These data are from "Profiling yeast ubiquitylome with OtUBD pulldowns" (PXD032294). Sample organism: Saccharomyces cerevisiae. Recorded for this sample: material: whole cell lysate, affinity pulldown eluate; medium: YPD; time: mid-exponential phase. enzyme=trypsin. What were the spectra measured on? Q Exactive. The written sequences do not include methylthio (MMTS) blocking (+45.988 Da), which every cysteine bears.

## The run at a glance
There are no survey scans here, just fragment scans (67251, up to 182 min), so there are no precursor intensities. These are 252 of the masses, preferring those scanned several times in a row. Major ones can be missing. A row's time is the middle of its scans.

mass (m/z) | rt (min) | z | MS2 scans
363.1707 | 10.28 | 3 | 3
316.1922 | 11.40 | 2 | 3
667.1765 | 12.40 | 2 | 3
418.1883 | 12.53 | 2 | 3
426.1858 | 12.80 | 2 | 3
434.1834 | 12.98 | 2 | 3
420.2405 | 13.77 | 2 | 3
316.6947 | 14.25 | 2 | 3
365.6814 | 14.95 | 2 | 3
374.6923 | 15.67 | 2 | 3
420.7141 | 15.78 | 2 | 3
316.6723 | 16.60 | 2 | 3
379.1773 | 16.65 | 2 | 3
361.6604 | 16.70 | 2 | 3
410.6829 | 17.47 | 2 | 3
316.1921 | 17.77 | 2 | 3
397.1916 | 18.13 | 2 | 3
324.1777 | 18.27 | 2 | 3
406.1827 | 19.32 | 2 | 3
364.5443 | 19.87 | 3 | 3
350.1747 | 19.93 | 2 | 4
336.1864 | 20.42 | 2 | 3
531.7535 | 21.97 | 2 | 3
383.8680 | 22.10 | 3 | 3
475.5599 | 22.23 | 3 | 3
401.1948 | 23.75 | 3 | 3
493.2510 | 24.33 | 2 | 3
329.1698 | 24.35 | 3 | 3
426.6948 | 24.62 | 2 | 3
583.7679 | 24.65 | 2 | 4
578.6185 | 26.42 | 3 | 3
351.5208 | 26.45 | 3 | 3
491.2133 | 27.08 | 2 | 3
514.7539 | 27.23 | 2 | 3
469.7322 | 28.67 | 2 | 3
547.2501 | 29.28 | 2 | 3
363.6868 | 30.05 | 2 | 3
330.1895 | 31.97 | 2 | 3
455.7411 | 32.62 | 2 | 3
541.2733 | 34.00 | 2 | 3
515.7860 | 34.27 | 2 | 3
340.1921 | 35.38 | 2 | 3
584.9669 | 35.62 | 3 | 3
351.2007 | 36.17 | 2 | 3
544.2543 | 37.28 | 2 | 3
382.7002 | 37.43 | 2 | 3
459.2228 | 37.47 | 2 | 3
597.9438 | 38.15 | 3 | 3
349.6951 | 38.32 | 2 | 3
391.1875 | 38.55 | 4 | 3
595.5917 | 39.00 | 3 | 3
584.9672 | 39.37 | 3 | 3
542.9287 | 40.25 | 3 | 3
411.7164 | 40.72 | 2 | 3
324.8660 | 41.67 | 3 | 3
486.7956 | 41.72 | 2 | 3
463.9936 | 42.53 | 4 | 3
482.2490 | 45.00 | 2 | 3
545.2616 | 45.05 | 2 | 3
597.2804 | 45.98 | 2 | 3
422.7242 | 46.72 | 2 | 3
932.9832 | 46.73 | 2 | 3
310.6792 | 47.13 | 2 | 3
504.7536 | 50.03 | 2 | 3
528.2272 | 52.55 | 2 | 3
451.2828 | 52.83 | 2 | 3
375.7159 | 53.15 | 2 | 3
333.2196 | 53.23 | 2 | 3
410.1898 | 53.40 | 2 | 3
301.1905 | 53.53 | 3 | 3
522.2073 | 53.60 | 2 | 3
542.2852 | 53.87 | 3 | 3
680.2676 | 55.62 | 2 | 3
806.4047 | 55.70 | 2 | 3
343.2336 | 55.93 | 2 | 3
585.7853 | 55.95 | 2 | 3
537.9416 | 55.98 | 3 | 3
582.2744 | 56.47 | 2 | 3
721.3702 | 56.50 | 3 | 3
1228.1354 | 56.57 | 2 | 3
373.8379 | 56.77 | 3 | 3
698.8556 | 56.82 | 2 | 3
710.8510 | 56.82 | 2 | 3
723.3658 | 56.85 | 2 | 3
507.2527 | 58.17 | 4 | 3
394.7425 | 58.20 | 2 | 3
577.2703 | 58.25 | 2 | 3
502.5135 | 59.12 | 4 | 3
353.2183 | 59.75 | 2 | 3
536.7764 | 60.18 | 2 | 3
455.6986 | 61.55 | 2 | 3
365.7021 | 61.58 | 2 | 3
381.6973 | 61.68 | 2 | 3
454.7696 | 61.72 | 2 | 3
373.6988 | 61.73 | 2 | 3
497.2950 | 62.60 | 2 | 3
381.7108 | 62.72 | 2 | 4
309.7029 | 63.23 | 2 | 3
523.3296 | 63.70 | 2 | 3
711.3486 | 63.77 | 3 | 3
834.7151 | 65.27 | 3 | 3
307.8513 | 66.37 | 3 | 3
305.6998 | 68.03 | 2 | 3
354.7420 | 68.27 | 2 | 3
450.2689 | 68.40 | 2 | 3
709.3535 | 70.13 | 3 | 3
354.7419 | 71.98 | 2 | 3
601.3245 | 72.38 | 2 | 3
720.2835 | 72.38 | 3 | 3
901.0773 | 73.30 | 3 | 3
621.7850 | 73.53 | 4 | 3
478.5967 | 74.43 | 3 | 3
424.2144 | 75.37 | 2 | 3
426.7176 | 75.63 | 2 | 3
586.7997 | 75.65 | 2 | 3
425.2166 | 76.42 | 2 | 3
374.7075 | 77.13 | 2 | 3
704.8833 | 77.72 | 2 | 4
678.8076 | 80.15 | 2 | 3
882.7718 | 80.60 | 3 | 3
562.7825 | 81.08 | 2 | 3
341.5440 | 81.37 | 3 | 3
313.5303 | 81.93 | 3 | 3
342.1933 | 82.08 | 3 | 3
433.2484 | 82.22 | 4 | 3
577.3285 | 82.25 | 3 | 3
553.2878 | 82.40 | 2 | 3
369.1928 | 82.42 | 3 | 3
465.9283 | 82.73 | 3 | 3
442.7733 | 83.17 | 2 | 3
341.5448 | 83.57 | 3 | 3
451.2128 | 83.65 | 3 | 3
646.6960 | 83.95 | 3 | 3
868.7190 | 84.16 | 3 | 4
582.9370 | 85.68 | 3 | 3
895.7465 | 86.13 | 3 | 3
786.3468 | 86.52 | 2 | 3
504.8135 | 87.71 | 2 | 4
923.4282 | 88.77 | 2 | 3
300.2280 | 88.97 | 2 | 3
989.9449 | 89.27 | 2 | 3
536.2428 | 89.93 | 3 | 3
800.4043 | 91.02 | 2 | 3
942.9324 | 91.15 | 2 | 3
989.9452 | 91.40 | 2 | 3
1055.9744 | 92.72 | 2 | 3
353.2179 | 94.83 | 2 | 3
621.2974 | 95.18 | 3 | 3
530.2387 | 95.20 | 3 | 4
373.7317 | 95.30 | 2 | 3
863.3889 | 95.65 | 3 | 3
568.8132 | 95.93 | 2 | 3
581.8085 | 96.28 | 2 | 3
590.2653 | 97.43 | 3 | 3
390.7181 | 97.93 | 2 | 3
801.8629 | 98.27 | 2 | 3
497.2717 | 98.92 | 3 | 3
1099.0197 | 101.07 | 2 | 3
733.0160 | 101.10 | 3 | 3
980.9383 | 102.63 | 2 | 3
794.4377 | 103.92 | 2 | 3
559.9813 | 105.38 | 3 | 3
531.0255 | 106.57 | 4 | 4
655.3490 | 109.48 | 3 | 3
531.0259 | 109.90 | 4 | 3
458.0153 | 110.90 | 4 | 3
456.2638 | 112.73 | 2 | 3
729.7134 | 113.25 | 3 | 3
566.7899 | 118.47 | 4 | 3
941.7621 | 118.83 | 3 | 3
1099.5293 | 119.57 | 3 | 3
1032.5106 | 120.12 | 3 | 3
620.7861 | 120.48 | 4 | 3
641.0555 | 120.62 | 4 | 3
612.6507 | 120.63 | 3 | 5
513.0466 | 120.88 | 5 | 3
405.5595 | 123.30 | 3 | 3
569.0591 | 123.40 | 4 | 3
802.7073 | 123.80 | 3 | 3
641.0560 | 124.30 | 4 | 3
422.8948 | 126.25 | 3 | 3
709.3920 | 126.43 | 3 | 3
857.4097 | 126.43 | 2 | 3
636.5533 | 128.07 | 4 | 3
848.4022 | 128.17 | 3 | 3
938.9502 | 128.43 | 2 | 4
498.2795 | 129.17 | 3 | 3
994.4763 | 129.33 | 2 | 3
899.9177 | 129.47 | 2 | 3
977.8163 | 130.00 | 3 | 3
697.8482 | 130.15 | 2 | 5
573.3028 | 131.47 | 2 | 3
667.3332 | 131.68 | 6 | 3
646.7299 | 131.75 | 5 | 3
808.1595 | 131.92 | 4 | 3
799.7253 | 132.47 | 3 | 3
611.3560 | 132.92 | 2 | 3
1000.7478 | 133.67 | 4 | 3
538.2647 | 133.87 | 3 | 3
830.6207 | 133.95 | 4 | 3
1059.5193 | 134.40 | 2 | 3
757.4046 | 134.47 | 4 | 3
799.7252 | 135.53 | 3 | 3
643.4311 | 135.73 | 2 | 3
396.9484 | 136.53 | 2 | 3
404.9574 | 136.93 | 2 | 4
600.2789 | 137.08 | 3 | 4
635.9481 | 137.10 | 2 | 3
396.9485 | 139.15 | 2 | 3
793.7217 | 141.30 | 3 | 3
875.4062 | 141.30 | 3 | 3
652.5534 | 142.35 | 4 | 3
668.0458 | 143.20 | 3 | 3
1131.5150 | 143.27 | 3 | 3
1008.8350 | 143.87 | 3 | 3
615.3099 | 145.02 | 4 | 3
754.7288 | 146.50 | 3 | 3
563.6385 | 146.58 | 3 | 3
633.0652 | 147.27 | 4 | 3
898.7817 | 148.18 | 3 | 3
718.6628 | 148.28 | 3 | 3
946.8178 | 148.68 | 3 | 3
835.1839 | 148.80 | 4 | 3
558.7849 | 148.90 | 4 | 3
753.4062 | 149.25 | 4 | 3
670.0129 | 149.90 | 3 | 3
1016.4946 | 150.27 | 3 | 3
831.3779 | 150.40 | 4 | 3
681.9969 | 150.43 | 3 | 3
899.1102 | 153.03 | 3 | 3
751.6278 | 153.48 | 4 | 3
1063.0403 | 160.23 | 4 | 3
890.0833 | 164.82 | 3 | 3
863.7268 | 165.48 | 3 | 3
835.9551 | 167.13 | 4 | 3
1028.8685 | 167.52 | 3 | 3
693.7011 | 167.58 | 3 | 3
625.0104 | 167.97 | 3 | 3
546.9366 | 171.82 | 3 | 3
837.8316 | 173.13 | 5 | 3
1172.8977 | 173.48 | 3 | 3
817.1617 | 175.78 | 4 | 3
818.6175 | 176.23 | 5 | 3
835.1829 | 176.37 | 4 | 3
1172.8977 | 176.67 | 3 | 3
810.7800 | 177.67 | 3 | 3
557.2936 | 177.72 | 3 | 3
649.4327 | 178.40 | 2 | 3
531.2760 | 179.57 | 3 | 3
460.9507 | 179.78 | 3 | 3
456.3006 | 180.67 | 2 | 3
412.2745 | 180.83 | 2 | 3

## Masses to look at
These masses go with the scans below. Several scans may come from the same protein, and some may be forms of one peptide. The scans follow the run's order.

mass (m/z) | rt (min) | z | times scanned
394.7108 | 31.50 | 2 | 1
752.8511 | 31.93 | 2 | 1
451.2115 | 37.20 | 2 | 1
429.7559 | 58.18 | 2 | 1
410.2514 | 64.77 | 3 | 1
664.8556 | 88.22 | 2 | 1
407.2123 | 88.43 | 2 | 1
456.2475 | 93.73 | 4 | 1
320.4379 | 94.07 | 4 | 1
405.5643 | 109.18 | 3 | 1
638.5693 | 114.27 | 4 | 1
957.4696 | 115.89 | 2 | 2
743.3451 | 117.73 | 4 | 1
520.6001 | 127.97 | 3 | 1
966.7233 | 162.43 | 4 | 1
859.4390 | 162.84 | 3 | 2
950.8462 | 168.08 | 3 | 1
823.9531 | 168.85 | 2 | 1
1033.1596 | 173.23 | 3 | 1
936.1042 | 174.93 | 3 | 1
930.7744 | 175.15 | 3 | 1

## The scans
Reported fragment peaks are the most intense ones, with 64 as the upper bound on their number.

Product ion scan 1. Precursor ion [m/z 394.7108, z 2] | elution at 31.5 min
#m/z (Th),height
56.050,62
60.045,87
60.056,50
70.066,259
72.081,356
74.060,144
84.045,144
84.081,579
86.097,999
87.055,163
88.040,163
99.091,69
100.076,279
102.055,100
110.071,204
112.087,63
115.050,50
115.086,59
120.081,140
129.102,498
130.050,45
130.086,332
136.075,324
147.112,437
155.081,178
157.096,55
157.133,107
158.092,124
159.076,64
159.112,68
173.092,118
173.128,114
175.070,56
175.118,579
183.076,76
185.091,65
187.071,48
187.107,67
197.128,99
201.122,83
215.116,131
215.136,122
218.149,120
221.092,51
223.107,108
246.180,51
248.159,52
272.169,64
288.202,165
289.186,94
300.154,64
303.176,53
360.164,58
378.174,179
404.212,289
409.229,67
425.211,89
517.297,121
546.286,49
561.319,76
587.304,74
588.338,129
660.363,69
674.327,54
Candidates, best first:
* EAALDAAK, near certain, 99%
Interpreted peaks:
* 147.112 = y1
* 218.149 = y2
* 289.186 = y3
* 404.212 = y4
* 517.297 = y5
* 588.338 = y6
* 129.102 = y1-H2O
* 130.086 = y1-NH3
* 201.122 = y2-NH3
* 183.076 = b2-H2O
* 102.055 = a1
* 173.092 = a2
* 300.154 = internal ALD
* 84.045 = immonium E-H2O
* 84.081 = immonium K-NH3
* 86.097 = immonium L/I
* 88.040 = immonium D

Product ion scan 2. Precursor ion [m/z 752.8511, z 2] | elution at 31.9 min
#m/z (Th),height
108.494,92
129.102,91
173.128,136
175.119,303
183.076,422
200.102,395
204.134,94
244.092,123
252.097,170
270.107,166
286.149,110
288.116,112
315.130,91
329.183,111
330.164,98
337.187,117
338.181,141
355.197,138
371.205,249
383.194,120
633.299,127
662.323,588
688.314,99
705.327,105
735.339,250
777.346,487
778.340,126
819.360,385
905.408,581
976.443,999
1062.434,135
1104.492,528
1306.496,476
Candidates, best first:
* EASLQAQDSGSQQR, near certain, 99%
Interpreted peaks:
* 175.119 = y1
* 662.323 = y6
* 777.346 = y7
* 905.408 = y8
* 976.443 = y9
* 1104.492 = y10
* 288.116 = b3
* 286.149 = y2-NH3
* 183.076 = b2-H2O
* 270.107 = b3-H2O
* 383.194 = b4-H2O
* 244.092 = internal QD
* 329.183 = internal SLQ
Another precursor seems to contribute: AQDENEGEFDHSK/2 at m/z 753.31, with b2 200.102, b3 315.130, y3 371.205, y5 633.299, y7 819.360

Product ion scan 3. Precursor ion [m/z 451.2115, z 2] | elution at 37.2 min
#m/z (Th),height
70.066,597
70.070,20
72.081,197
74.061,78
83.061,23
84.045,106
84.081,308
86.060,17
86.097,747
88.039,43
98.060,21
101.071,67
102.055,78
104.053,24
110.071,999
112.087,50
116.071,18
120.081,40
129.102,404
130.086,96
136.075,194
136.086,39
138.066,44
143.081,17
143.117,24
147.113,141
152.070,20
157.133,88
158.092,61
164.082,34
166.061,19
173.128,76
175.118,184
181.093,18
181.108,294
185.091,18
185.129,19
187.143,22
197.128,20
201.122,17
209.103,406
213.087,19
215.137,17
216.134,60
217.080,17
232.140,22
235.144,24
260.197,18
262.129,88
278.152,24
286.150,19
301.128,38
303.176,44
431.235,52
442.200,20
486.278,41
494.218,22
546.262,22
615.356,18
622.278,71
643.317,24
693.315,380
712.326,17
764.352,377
Candidates, best first:
* HAAQCLGR, near certain, 99%
Interpreted peaks:
* 175.118 = y1
* 232.140 = y2
* 494.218 = y4
* 622.278 = y5
* 693.315 = y6
* 764.352 = y7
* 209.103 = b2
* 158.092 = y1-NH3
* 262.129 = b3-H2O
* 181.108 = a2
* 442.200 = precursor-H2O++
* 143.081 = internal AA
* 84.045 = immonium Q-NH3
* 86.097 = immonium L/I
* 101.071 = immonium Q
* 110.071 = immonium H
* 112.087 = immonium R-NH3

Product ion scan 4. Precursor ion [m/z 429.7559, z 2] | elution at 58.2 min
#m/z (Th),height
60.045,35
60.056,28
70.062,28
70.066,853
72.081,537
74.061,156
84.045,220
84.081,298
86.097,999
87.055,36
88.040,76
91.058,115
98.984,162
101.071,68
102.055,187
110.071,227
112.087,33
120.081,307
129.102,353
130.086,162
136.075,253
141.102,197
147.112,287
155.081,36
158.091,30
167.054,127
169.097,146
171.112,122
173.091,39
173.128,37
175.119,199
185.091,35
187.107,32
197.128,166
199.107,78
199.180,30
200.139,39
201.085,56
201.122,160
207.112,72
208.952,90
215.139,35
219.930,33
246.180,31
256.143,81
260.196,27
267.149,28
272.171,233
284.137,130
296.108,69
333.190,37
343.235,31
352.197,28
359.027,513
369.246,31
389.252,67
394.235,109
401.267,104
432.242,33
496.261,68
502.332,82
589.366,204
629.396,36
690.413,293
Candidates, best first:
* APTSITLR, near certain, 99%
Interpreted peaks:
* 175.119 = y1
* 389.252 = y3
* 502.332 = y4
* 589.366 = y5
* 690.413 = y6
* 394.235 = y7++
* 169.097 = b2
* 158.091 = y1-NH3
* 141.102 = a2
* 60.045 = immonium S
* 70.066 = immonium P
* 74.061 = immonium T
* 86.097 = immonium L/I
* 112.087 = immonium R-NH3

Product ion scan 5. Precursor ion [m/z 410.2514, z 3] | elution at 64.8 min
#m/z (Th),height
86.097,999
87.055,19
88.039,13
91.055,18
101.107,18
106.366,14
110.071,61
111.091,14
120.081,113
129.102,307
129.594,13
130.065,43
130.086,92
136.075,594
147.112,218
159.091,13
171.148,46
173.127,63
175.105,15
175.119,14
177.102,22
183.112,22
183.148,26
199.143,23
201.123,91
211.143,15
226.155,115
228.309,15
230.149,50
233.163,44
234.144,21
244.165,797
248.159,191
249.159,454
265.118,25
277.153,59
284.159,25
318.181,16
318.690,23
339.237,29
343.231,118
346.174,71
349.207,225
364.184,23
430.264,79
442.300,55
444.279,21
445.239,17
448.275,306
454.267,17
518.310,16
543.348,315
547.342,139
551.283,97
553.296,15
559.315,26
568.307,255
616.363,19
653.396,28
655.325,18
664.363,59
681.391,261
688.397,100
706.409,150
Candidates, best first: unassigned

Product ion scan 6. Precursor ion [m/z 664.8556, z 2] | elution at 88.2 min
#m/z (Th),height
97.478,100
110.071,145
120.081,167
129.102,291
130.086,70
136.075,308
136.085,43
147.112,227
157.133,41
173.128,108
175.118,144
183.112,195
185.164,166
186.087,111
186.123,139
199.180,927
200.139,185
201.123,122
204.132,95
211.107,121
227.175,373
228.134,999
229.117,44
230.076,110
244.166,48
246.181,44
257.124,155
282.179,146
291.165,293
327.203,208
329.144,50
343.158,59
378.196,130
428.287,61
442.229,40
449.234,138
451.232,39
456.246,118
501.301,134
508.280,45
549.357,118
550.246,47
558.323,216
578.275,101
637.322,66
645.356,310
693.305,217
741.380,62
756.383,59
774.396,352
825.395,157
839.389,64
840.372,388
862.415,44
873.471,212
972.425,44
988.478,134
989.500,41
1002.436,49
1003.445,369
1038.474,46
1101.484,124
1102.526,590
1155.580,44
Candidates, best first:
* LLNDVESGPLSGK, near certain, 99%
Interpreted peaks:
* 147.112 = y1
* 204.132 = y2
* 291.165 = y3
* 501.301 = y5
* 558.323 = y6
* 645.356 = y7
* 774.396 = y8
* 873.471 = y9
* 988.478 = y10
* 1102.526 = y11
* 227.175 = b2
* 456.246 = b4
* 129.102 = y1-H2O
* 130.086 = y1-NH3
* 186.123 = y2-H2O
* 756.383 = y8-H2O
* 199.180 = a2
* 329.144 = internal NDV
* 343.158 = internal LND
* 442.229 = internal LNDV

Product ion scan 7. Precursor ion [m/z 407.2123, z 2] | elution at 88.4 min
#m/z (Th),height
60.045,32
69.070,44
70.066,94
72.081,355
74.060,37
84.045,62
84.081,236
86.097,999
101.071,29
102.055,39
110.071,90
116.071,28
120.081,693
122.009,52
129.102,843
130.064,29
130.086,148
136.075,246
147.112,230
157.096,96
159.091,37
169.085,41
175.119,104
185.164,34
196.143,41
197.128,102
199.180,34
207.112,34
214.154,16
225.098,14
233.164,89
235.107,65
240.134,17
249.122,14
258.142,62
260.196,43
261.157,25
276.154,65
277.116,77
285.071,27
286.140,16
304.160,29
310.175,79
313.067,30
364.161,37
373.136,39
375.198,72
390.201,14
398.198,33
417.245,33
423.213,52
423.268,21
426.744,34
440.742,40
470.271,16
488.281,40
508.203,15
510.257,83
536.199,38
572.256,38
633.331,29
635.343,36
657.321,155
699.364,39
Candidates, best first:
* GVFSFEK, very likely, 90%
Interpreted peaks:
* 147.112 = y1
* 276.154 = y2
* 510.257 = y4
* 657.321 = y5
* 157.096 = b2
* 304.160 = b3
* 130.086 = y1-NH3
* 258.142 = y2-H2O
* 129.102 = a2
* 207.112 = internal FS-CO
* 235.107 = internal FS
* 249.122 = internal FE-CO
* 277.116 = internal FE
* 60.045 = immonium S
* 72.081 = immonium V
* 84.045 = immonium E-H2O
* 84.081 = immonium K-NH3
* 102.055 = immonium E
* 120.081 = immonium F

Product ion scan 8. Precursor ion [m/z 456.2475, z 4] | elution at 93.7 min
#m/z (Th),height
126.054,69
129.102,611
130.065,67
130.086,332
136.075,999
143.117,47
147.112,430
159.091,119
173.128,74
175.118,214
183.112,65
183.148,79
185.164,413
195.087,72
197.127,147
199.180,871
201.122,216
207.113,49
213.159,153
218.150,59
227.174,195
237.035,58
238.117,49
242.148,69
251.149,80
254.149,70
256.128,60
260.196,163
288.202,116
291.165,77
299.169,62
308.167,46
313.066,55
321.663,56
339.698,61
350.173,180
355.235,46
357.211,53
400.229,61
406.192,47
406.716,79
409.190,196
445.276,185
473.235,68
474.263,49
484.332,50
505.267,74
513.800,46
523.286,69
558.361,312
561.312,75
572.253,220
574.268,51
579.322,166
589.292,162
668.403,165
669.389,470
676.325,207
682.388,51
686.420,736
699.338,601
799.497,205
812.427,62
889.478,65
Candidates, best first: unidentified

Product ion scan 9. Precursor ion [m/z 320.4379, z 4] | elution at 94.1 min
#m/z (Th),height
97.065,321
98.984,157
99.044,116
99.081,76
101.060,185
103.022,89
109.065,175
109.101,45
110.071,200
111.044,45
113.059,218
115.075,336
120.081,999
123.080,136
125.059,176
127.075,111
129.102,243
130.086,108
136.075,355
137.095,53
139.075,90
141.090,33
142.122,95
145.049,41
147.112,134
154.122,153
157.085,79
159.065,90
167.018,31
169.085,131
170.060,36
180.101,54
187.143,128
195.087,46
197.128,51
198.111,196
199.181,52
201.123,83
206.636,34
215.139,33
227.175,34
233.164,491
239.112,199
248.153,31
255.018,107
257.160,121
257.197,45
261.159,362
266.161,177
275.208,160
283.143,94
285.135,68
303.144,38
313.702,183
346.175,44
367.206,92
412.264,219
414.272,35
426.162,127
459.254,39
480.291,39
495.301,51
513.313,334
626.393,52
Candidates, best first: no confident match

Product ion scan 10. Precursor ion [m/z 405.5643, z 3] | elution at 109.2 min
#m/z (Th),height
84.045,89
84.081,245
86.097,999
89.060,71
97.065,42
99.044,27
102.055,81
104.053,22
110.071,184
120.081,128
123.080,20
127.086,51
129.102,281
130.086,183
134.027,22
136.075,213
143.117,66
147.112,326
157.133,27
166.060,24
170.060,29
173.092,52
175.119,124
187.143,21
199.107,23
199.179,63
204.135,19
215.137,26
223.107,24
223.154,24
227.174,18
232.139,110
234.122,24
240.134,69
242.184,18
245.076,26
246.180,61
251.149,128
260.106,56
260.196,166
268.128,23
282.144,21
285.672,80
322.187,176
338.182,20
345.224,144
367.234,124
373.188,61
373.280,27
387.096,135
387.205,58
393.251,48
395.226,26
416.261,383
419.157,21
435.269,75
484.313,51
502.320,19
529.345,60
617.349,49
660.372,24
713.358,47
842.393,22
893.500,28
Candidates, best first:
* ALHLYDEILK, near certain, 99%
Interpreted peaks:
* 147.112 = y1
* 260.196 = y2
* 373.280 = y3
* 187.143 = y3++
* 502.320 = y4
* 617.349 = y5
* 893.500 = y7
* 322.187 = b3
* 435.269 = b4
* 713.358 = b6
* 842.393 = b7
* 129.102 = y1-H2O
* 130.086 = y1-NH3
* 242.184 = y2-H2O
* 484.313 = y4-H2O
* 157.133 = a2
* 199.179 = internal IL-CO
* 223.154 = internal LH-CO
* 227.174 = internal IL
* 245.076 = internal DE
* 251.149 = internal LH
* 84.045 = immonium E-H2O
* 84.081 = immonium K-NH3
* 86.097 = immonium L/I
* 102.055 = immonium E
* 110.071 = immonium H
* 136.075 = immonium Y

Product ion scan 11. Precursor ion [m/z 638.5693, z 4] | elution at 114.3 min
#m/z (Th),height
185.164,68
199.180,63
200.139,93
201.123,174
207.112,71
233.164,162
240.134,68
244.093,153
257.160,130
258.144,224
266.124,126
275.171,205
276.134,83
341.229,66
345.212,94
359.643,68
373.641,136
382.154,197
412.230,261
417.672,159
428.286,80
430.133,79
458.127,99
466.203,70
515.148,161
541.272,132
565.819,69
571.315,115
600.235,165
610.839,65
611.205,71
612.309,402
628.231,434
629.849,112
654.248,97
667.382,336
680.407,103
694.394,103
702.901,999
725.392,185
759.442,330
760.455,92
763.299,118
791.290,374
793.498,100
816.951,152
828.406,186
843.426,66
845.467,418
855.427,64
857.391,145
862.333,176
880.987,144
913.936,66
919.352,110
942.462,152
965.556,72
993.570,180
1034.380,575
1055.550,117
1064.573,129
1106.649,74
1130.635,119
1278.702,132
Candidates, best first: unassigned

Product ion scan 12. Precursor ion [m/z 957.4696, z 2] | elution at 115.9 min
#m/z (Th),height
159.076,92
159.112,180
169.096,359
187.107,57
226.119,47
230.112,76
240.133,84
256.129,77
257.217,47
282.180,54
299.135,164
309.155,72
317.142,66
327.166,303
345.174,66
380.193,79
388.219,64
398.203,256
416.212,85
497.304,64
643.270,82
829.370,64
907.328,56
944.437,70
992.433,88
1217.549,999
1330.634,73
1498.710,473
Candidates, best first:
* SVSAAPAIPQYSVSDYMK, very likely, 90%
Interpreted peaks:
* 643.270 = y5
* 829.370 = y7
* 992.433 = y8
* 1217.549 = y10
* 1330.634 = y11
* 1498.710 = y13
* 187.107 = b2
* 345.174 = b4
* 416.212 = b5
* 169.096 = b2-H2O
* 256.129 = b3-H2O
* 327.166 = b4-H2O
* 398.203 = b5-H2O
* 159.112 = a2
* 388.219 = a5
* 159.076 = internal SA
* 226.119 = internal PQ
* 230.112 = internal SAA
* 240.133 = internal AAP
* 282.180 = internal PAI

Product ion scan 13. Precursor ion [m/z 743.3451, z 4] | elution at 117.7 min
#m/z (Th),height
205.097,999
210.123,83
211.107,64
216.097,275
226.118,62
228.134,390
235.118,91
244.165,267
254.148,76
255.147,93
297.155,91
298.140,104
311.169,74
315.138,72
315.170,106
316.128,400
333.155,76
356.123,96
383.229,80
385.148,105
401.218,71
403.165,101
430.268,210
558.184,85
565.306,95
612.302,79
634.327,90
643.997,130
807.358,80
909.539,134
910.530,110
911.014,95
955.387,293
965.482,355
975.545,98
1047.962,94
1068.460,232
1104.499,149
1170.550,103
Candidates, best first: unidentified

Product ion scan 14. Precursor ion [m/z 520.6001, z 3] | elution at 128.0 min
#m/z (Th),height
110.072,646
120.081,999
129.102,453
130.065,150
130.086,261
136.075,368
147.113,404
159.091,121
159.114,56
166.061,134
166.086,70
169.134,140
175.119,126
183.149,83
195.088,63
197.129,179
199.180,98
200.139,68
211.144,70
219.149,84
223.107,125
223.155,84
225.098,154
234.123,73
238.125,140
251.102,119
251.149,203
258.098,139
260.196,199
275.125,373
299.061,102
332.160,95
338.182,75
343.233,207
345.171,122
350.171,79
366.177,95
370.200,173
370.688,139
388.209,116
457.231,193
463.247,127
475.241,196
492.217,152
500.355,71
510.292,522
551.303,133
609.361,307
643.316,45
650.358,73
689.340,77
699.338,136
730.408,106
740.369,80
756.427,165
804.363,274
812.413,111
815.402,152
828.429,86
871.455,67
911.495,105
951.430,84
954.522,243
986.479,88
Candidates, best first:
* HHLSVDDFVSYLK, near certain, 99%
Interpreted peaks:
* 147.113 = y1
* 260.196 = y2
* 510.292 = y4
* 609.361 = y5
* 756.427 = y6
* 871.455 = y7
* 986.479 = y8
* 275.125 = b2
* 388.209 = b3
* 475.241 = b4
* 238.125 = b4++
* 689.340 = b6
* 345.171 = b6++
* 804.363 = b7
* 951.430 = b8
* 129.102 = y1-H2O
* 130.086 = y1-NH3
* 370.200 = b3-H2O
* 457.231 = b4-H2O
* 223.107 = internal SY-CO
* 223.155 = internal HL-CO
* 251.102 = internal SY
* 251.149 = internal HL
* 332.160 = internal VSY-H2O
* 338.182 = internal HLS
* 350.171 = internal VSY
* 110.072 = immonium H
* 120.081 = immonium F
* 136.075 = immonium Y

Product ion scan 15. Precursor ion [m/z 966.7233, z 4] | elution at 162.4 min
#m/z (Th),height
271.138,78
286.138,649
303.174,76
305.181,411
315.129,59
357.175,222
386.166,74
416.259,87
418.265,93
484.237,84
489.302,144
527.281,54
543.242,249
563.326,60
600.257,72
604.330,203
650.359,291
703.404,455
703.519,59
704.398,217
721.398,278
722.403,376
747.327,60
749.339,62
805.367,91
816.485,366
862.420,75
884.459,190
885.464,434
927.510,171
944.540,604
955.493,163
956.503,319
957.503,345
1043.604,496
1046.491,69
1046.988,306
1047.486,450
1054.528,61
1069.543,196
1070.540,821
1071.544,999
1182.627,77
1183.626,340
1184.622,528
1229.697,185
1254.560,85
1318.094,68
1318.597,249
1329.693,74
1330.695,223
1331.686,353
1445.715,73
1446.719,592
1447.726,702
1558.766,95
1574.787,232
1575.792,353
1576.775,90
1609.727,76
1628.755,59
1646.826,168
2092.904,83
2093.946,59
Candidates, best first:
* APEGSIFVLHSCAHNPTGLDPTSEQWVQIVDAIASK, very likely, 90%
Interpreted peaks:
* 305.181 = y3
* 418.265 = y4
* 489.302 = y5
* 604.330 = y6
* 703.404 = y7
* 816.485 = y8
* 944.540 = y9
* 1043.604 = y10
* 1229.697 = y11
* 1609.727 = b15
* 805.367 = b15++
* 1046.988 = b20++
* 1318.094 = b25++
* 927.510 = y9-NH3
* 1070.540 = y20-H2O++
* 286.138 = internal GLD
* 484.237 = internal PEGSI
* 543.242 = internal PTSEQ
* 1047.486 = b20++ isotope

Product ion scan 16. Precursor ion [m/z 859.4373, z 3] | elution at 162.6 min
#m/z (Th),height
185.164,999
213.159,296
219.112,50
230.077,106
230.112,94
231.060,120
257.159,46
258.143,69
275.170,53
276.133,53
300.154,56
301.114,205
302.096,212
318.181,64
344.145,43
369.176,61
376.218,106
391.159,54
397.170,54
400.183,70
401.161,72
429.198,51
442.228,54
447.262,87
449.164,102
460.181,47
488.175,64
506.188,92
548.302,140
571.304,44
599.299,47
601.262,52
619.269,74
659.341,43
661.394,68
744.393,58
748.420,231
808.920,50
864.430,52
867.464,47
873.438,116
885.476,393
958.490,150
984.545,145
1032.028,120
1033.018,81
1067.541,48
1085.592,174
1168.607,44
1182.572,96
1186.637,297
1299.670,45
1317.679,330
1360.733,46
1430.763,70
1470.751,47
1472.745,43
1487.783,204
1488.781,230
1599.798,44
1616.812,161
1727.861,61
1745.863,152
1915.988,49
Candidates, best first: not identified

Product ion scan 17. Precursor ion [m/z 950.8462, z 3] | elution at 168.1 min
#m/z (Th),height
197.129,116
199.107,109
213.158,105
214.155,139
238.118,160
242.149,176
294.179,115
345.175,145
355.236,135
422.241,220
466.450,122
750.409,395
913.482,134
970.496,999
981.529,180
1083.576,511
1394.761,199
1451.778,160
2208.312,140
Candidates, best first:
* QIIAGEGAGALLTGFGPTLLGYSIQGAFK, very likely, 90%
Interpreted peaks:
* 294.179 = y2
* 422.241 = y4
* 750.409 = y7
* 913.482 = y8
* 970.496 = y9
* 1083.576 = y10
* 1394.761 = y13
* 1451.778 = y14
* 242.149 = b2
* 355.236 = b3
* 981.529 = b11
* 214.155 = a2
* 199.107 = internal PT

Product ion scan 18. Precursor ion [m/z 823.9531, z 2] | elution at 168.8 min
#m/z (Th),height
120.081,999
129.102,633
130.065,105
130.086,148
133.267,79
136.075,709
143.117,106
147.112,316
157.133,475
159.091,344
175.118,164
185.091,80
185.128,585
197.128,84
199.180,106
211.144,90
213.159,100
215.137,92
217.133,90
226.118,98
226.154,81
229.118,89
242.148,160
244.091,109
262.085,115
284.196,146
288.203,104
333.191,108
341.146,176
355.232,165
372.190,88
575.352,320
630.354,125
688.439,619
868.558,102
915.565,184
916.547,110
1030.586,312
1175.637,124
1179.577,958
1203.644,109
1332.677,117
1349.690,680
Candidates, best first:
* IALGLCDNLLTSVIR, near certain, 99%
Interpreted peaks:
* 175.118 = y1
* 288.203 = y2
* 575.352 = y5
* 688.439 = y6
* 915.565 = y8
* 1030.586 = y9
* 1179.577 = y10
* 1349.690 = y12
* 185.128 = b2
* 355.232 = b4
* 1332.677 = y12-NH3
* 157.133 = a2
* 197.128 = internal LT-H2O
* 213.159 = internal VI
* 215.137 = internal LT
* 242.148 = internal ALG
* 284.196 = internal LGL

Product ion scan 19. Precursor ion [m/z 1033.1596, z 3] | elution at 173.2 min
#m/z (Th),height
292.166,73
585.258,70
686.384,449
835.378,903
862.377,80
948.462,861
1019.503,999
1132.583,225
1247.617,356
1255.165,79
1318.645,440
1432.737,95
Candidates, best first:
* YKNSVYMGSAAM(ox)AEFLADIALCPLEATR, toss-up, 50%
* YKNSVYM(ox)GSAAMAEFLADIALCPLEATR, toss-up, 40%
These differ only in where the modification sits.
Interpreted peaks for the leading candidate:
* 686.384 = y6
* 835.378 = y7
* 948.462 = y8
* 1019.503 = y9
* 1132.583 = y10
* 1247.617 = y11
* 1318.645 = y12
* 292.166 = b2

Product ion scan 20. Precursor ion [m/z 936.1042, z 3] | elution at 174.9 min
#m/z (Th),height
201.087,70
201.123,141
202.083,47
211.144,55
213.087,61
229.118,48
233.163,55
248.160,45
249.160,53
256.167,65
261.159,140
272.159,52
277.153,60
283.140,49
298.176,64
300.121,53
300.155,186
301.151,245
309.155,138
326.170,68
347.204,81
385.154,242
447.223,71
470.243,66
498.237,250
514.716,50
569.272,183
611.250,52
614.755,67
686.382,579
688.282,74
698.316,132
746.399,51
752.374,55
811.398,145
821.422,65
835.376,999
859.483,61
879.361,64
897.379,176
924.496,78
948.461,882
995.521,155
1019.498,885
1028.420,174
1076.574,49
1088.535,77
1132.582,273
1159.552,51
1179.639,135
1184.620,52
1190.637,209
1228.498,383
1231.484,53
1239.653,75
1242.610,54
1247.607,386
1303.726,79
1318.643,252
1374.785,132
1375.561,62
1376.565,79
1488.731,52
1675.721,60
Candidates, best first:
* NSVYM(ox)GSAAMAEFLADIALCPLEATR, near certain, 99%
Interpreted peaks:
* 347.204 = y3
* 686.382 = y6
* 835.376 = y7
* 948.461 = y8
* 1019.498 = y9
* 1132.582 = y10
* 1247.607 = y11
* 1318.643 = y12
* 202.083 = b2
* 301.151 = b3
* 611.250 = b5
* 897.379 = b9
* 1028.420 = b10
* 1228.498 = b12
* 1375.561 = b13
* 283.140 = b3-H2O
* 879.361 = b9-H2O
* 201.087 = internal AE
* 201.123 = internal DI-CO
* 211.144 = internal PL
* 229.118 = internal DI
* 233.163 = internal FL-CO
* 261.159 = internal FL
* 300.155 = internal LAD
* 447.223 = internal FLAD
* 1376.565 = b13 isotope

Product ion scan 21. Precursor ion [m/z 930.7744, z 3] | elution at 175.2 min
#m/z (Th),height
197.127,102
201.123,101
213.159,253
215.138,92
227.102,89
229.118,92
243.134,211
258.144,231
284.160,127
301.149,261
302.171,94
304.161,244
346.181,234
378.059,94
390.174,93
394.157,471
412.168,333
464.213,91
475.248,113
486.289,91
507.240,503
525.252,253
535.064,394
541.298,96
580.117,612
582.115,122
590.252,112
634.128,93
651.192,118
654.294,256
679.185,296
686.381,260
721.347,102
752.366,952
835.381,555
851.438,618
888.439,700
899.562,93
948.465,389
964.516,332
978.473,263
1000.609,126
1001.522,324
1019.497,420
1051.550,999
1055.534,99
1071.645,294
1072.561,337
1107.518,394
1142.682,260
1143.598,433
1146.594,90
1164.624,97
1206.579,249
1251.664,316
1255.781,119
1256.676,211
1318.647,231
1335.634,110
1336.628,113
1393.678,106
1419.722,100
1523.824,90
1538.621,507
Against scan 20, this peptide measures about 15.99 Da lighter. Recurring here: scan 20's b3, y6, y7, y8, y9 and y12.
Candidates, best first:
* NSVYMGSAAMAEFLADIALCPLEATR, very likely, 90%
Interpreted peaks:
* 686.381 = y6
* 835.381 = y7
* 948.465 = y8
* 1019.497 = y9
* 1318.647 = y12
* 301.149 = b3
* 464.213 = b4

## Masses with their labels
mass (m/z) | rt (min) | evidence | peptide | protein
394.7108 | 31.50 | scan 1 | EAALDAAK | MSP1
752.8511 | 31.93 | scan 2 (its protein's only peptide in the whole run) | EASLQAQDSGSQQR | TDA7 (rests on one peptide)
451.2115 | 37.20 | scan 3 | HAAQCLGR | RAD3
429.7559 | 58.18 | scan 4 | APTSITLR | SIS2
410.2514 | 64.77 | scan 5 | not assigned | -
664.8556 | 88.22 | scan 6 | LLNDVESGPLSGK | MSP1
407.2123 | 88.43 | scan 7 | GVFSFEK | RAD3
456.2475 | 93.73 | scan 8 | not assigned | -
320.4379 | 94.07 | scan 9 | not assigned | -
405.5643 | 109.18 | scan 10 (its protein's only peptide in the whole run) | ALHLYDEILK | SGT1 (rests on one peptide)
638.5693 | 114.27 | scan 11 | not assigned | -
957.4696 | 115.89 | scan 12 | SVSAAPAIPQYSVSDYMK | MIR1
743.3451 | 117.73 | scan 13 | not assigned | -
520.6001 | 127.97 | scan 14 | HHLSVDDFVSYLK | SAD1
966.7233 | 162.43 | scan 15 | APEGSIFVLHSCAHNPTGLDPTSEQWVQIVDAIASK | AAT2
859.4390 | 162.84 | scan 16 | not assigned | -
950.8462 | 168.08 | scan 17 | QIIAGEGAGALLTGFGPTLLGYSIQGAFK | MIR1
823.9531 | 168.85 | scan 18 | IALGLCDNLLTSVIR | SIS2 (or a close relative)
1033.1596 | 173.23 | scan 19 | YKNSVYMGSAAM(ox)AEFLADIALCPLEATR (site uncertain) | MIR1
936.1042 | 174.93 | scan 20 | NSVYM(ox)GSAAMAEFLADIALCPLEATR | MIR1
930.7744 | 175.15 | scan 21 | NSVYMGSAAMAEFLADIALCPLEATR | MIR1

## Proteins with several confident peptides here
- Scans 1 and 6: 2 peptides of Outer mitochondrial transmembrane helix translocase (MSP1, P28737). These scans cover residues 30-42 and 304-311 of its 362 residues.
- Scans 3 and 7: 2 peptides of General transcription and DNA repair factor IIH helicase subunit XPD/RAD3 (RAD3, P06839). These scans cover residues 174-180 and 661-668 of its 778 residues.
- Scans 4 and 18: 2 peptides of Phosphopantothenoylcysteine decarboxylase subunit SIS2 (SIS2, P36024). These scans cover residues 202-209 and 401-415 of its 562 residues. 1 of the peptides could also come from a close relative.
- Scans 12, 17, 19, 20 and 21: 4 peptides of Mitochondrial phosphate carrier protein (MIR1, P23641). These scans cover residues 2-19, 62-90 and 113-140 of its 311 residues.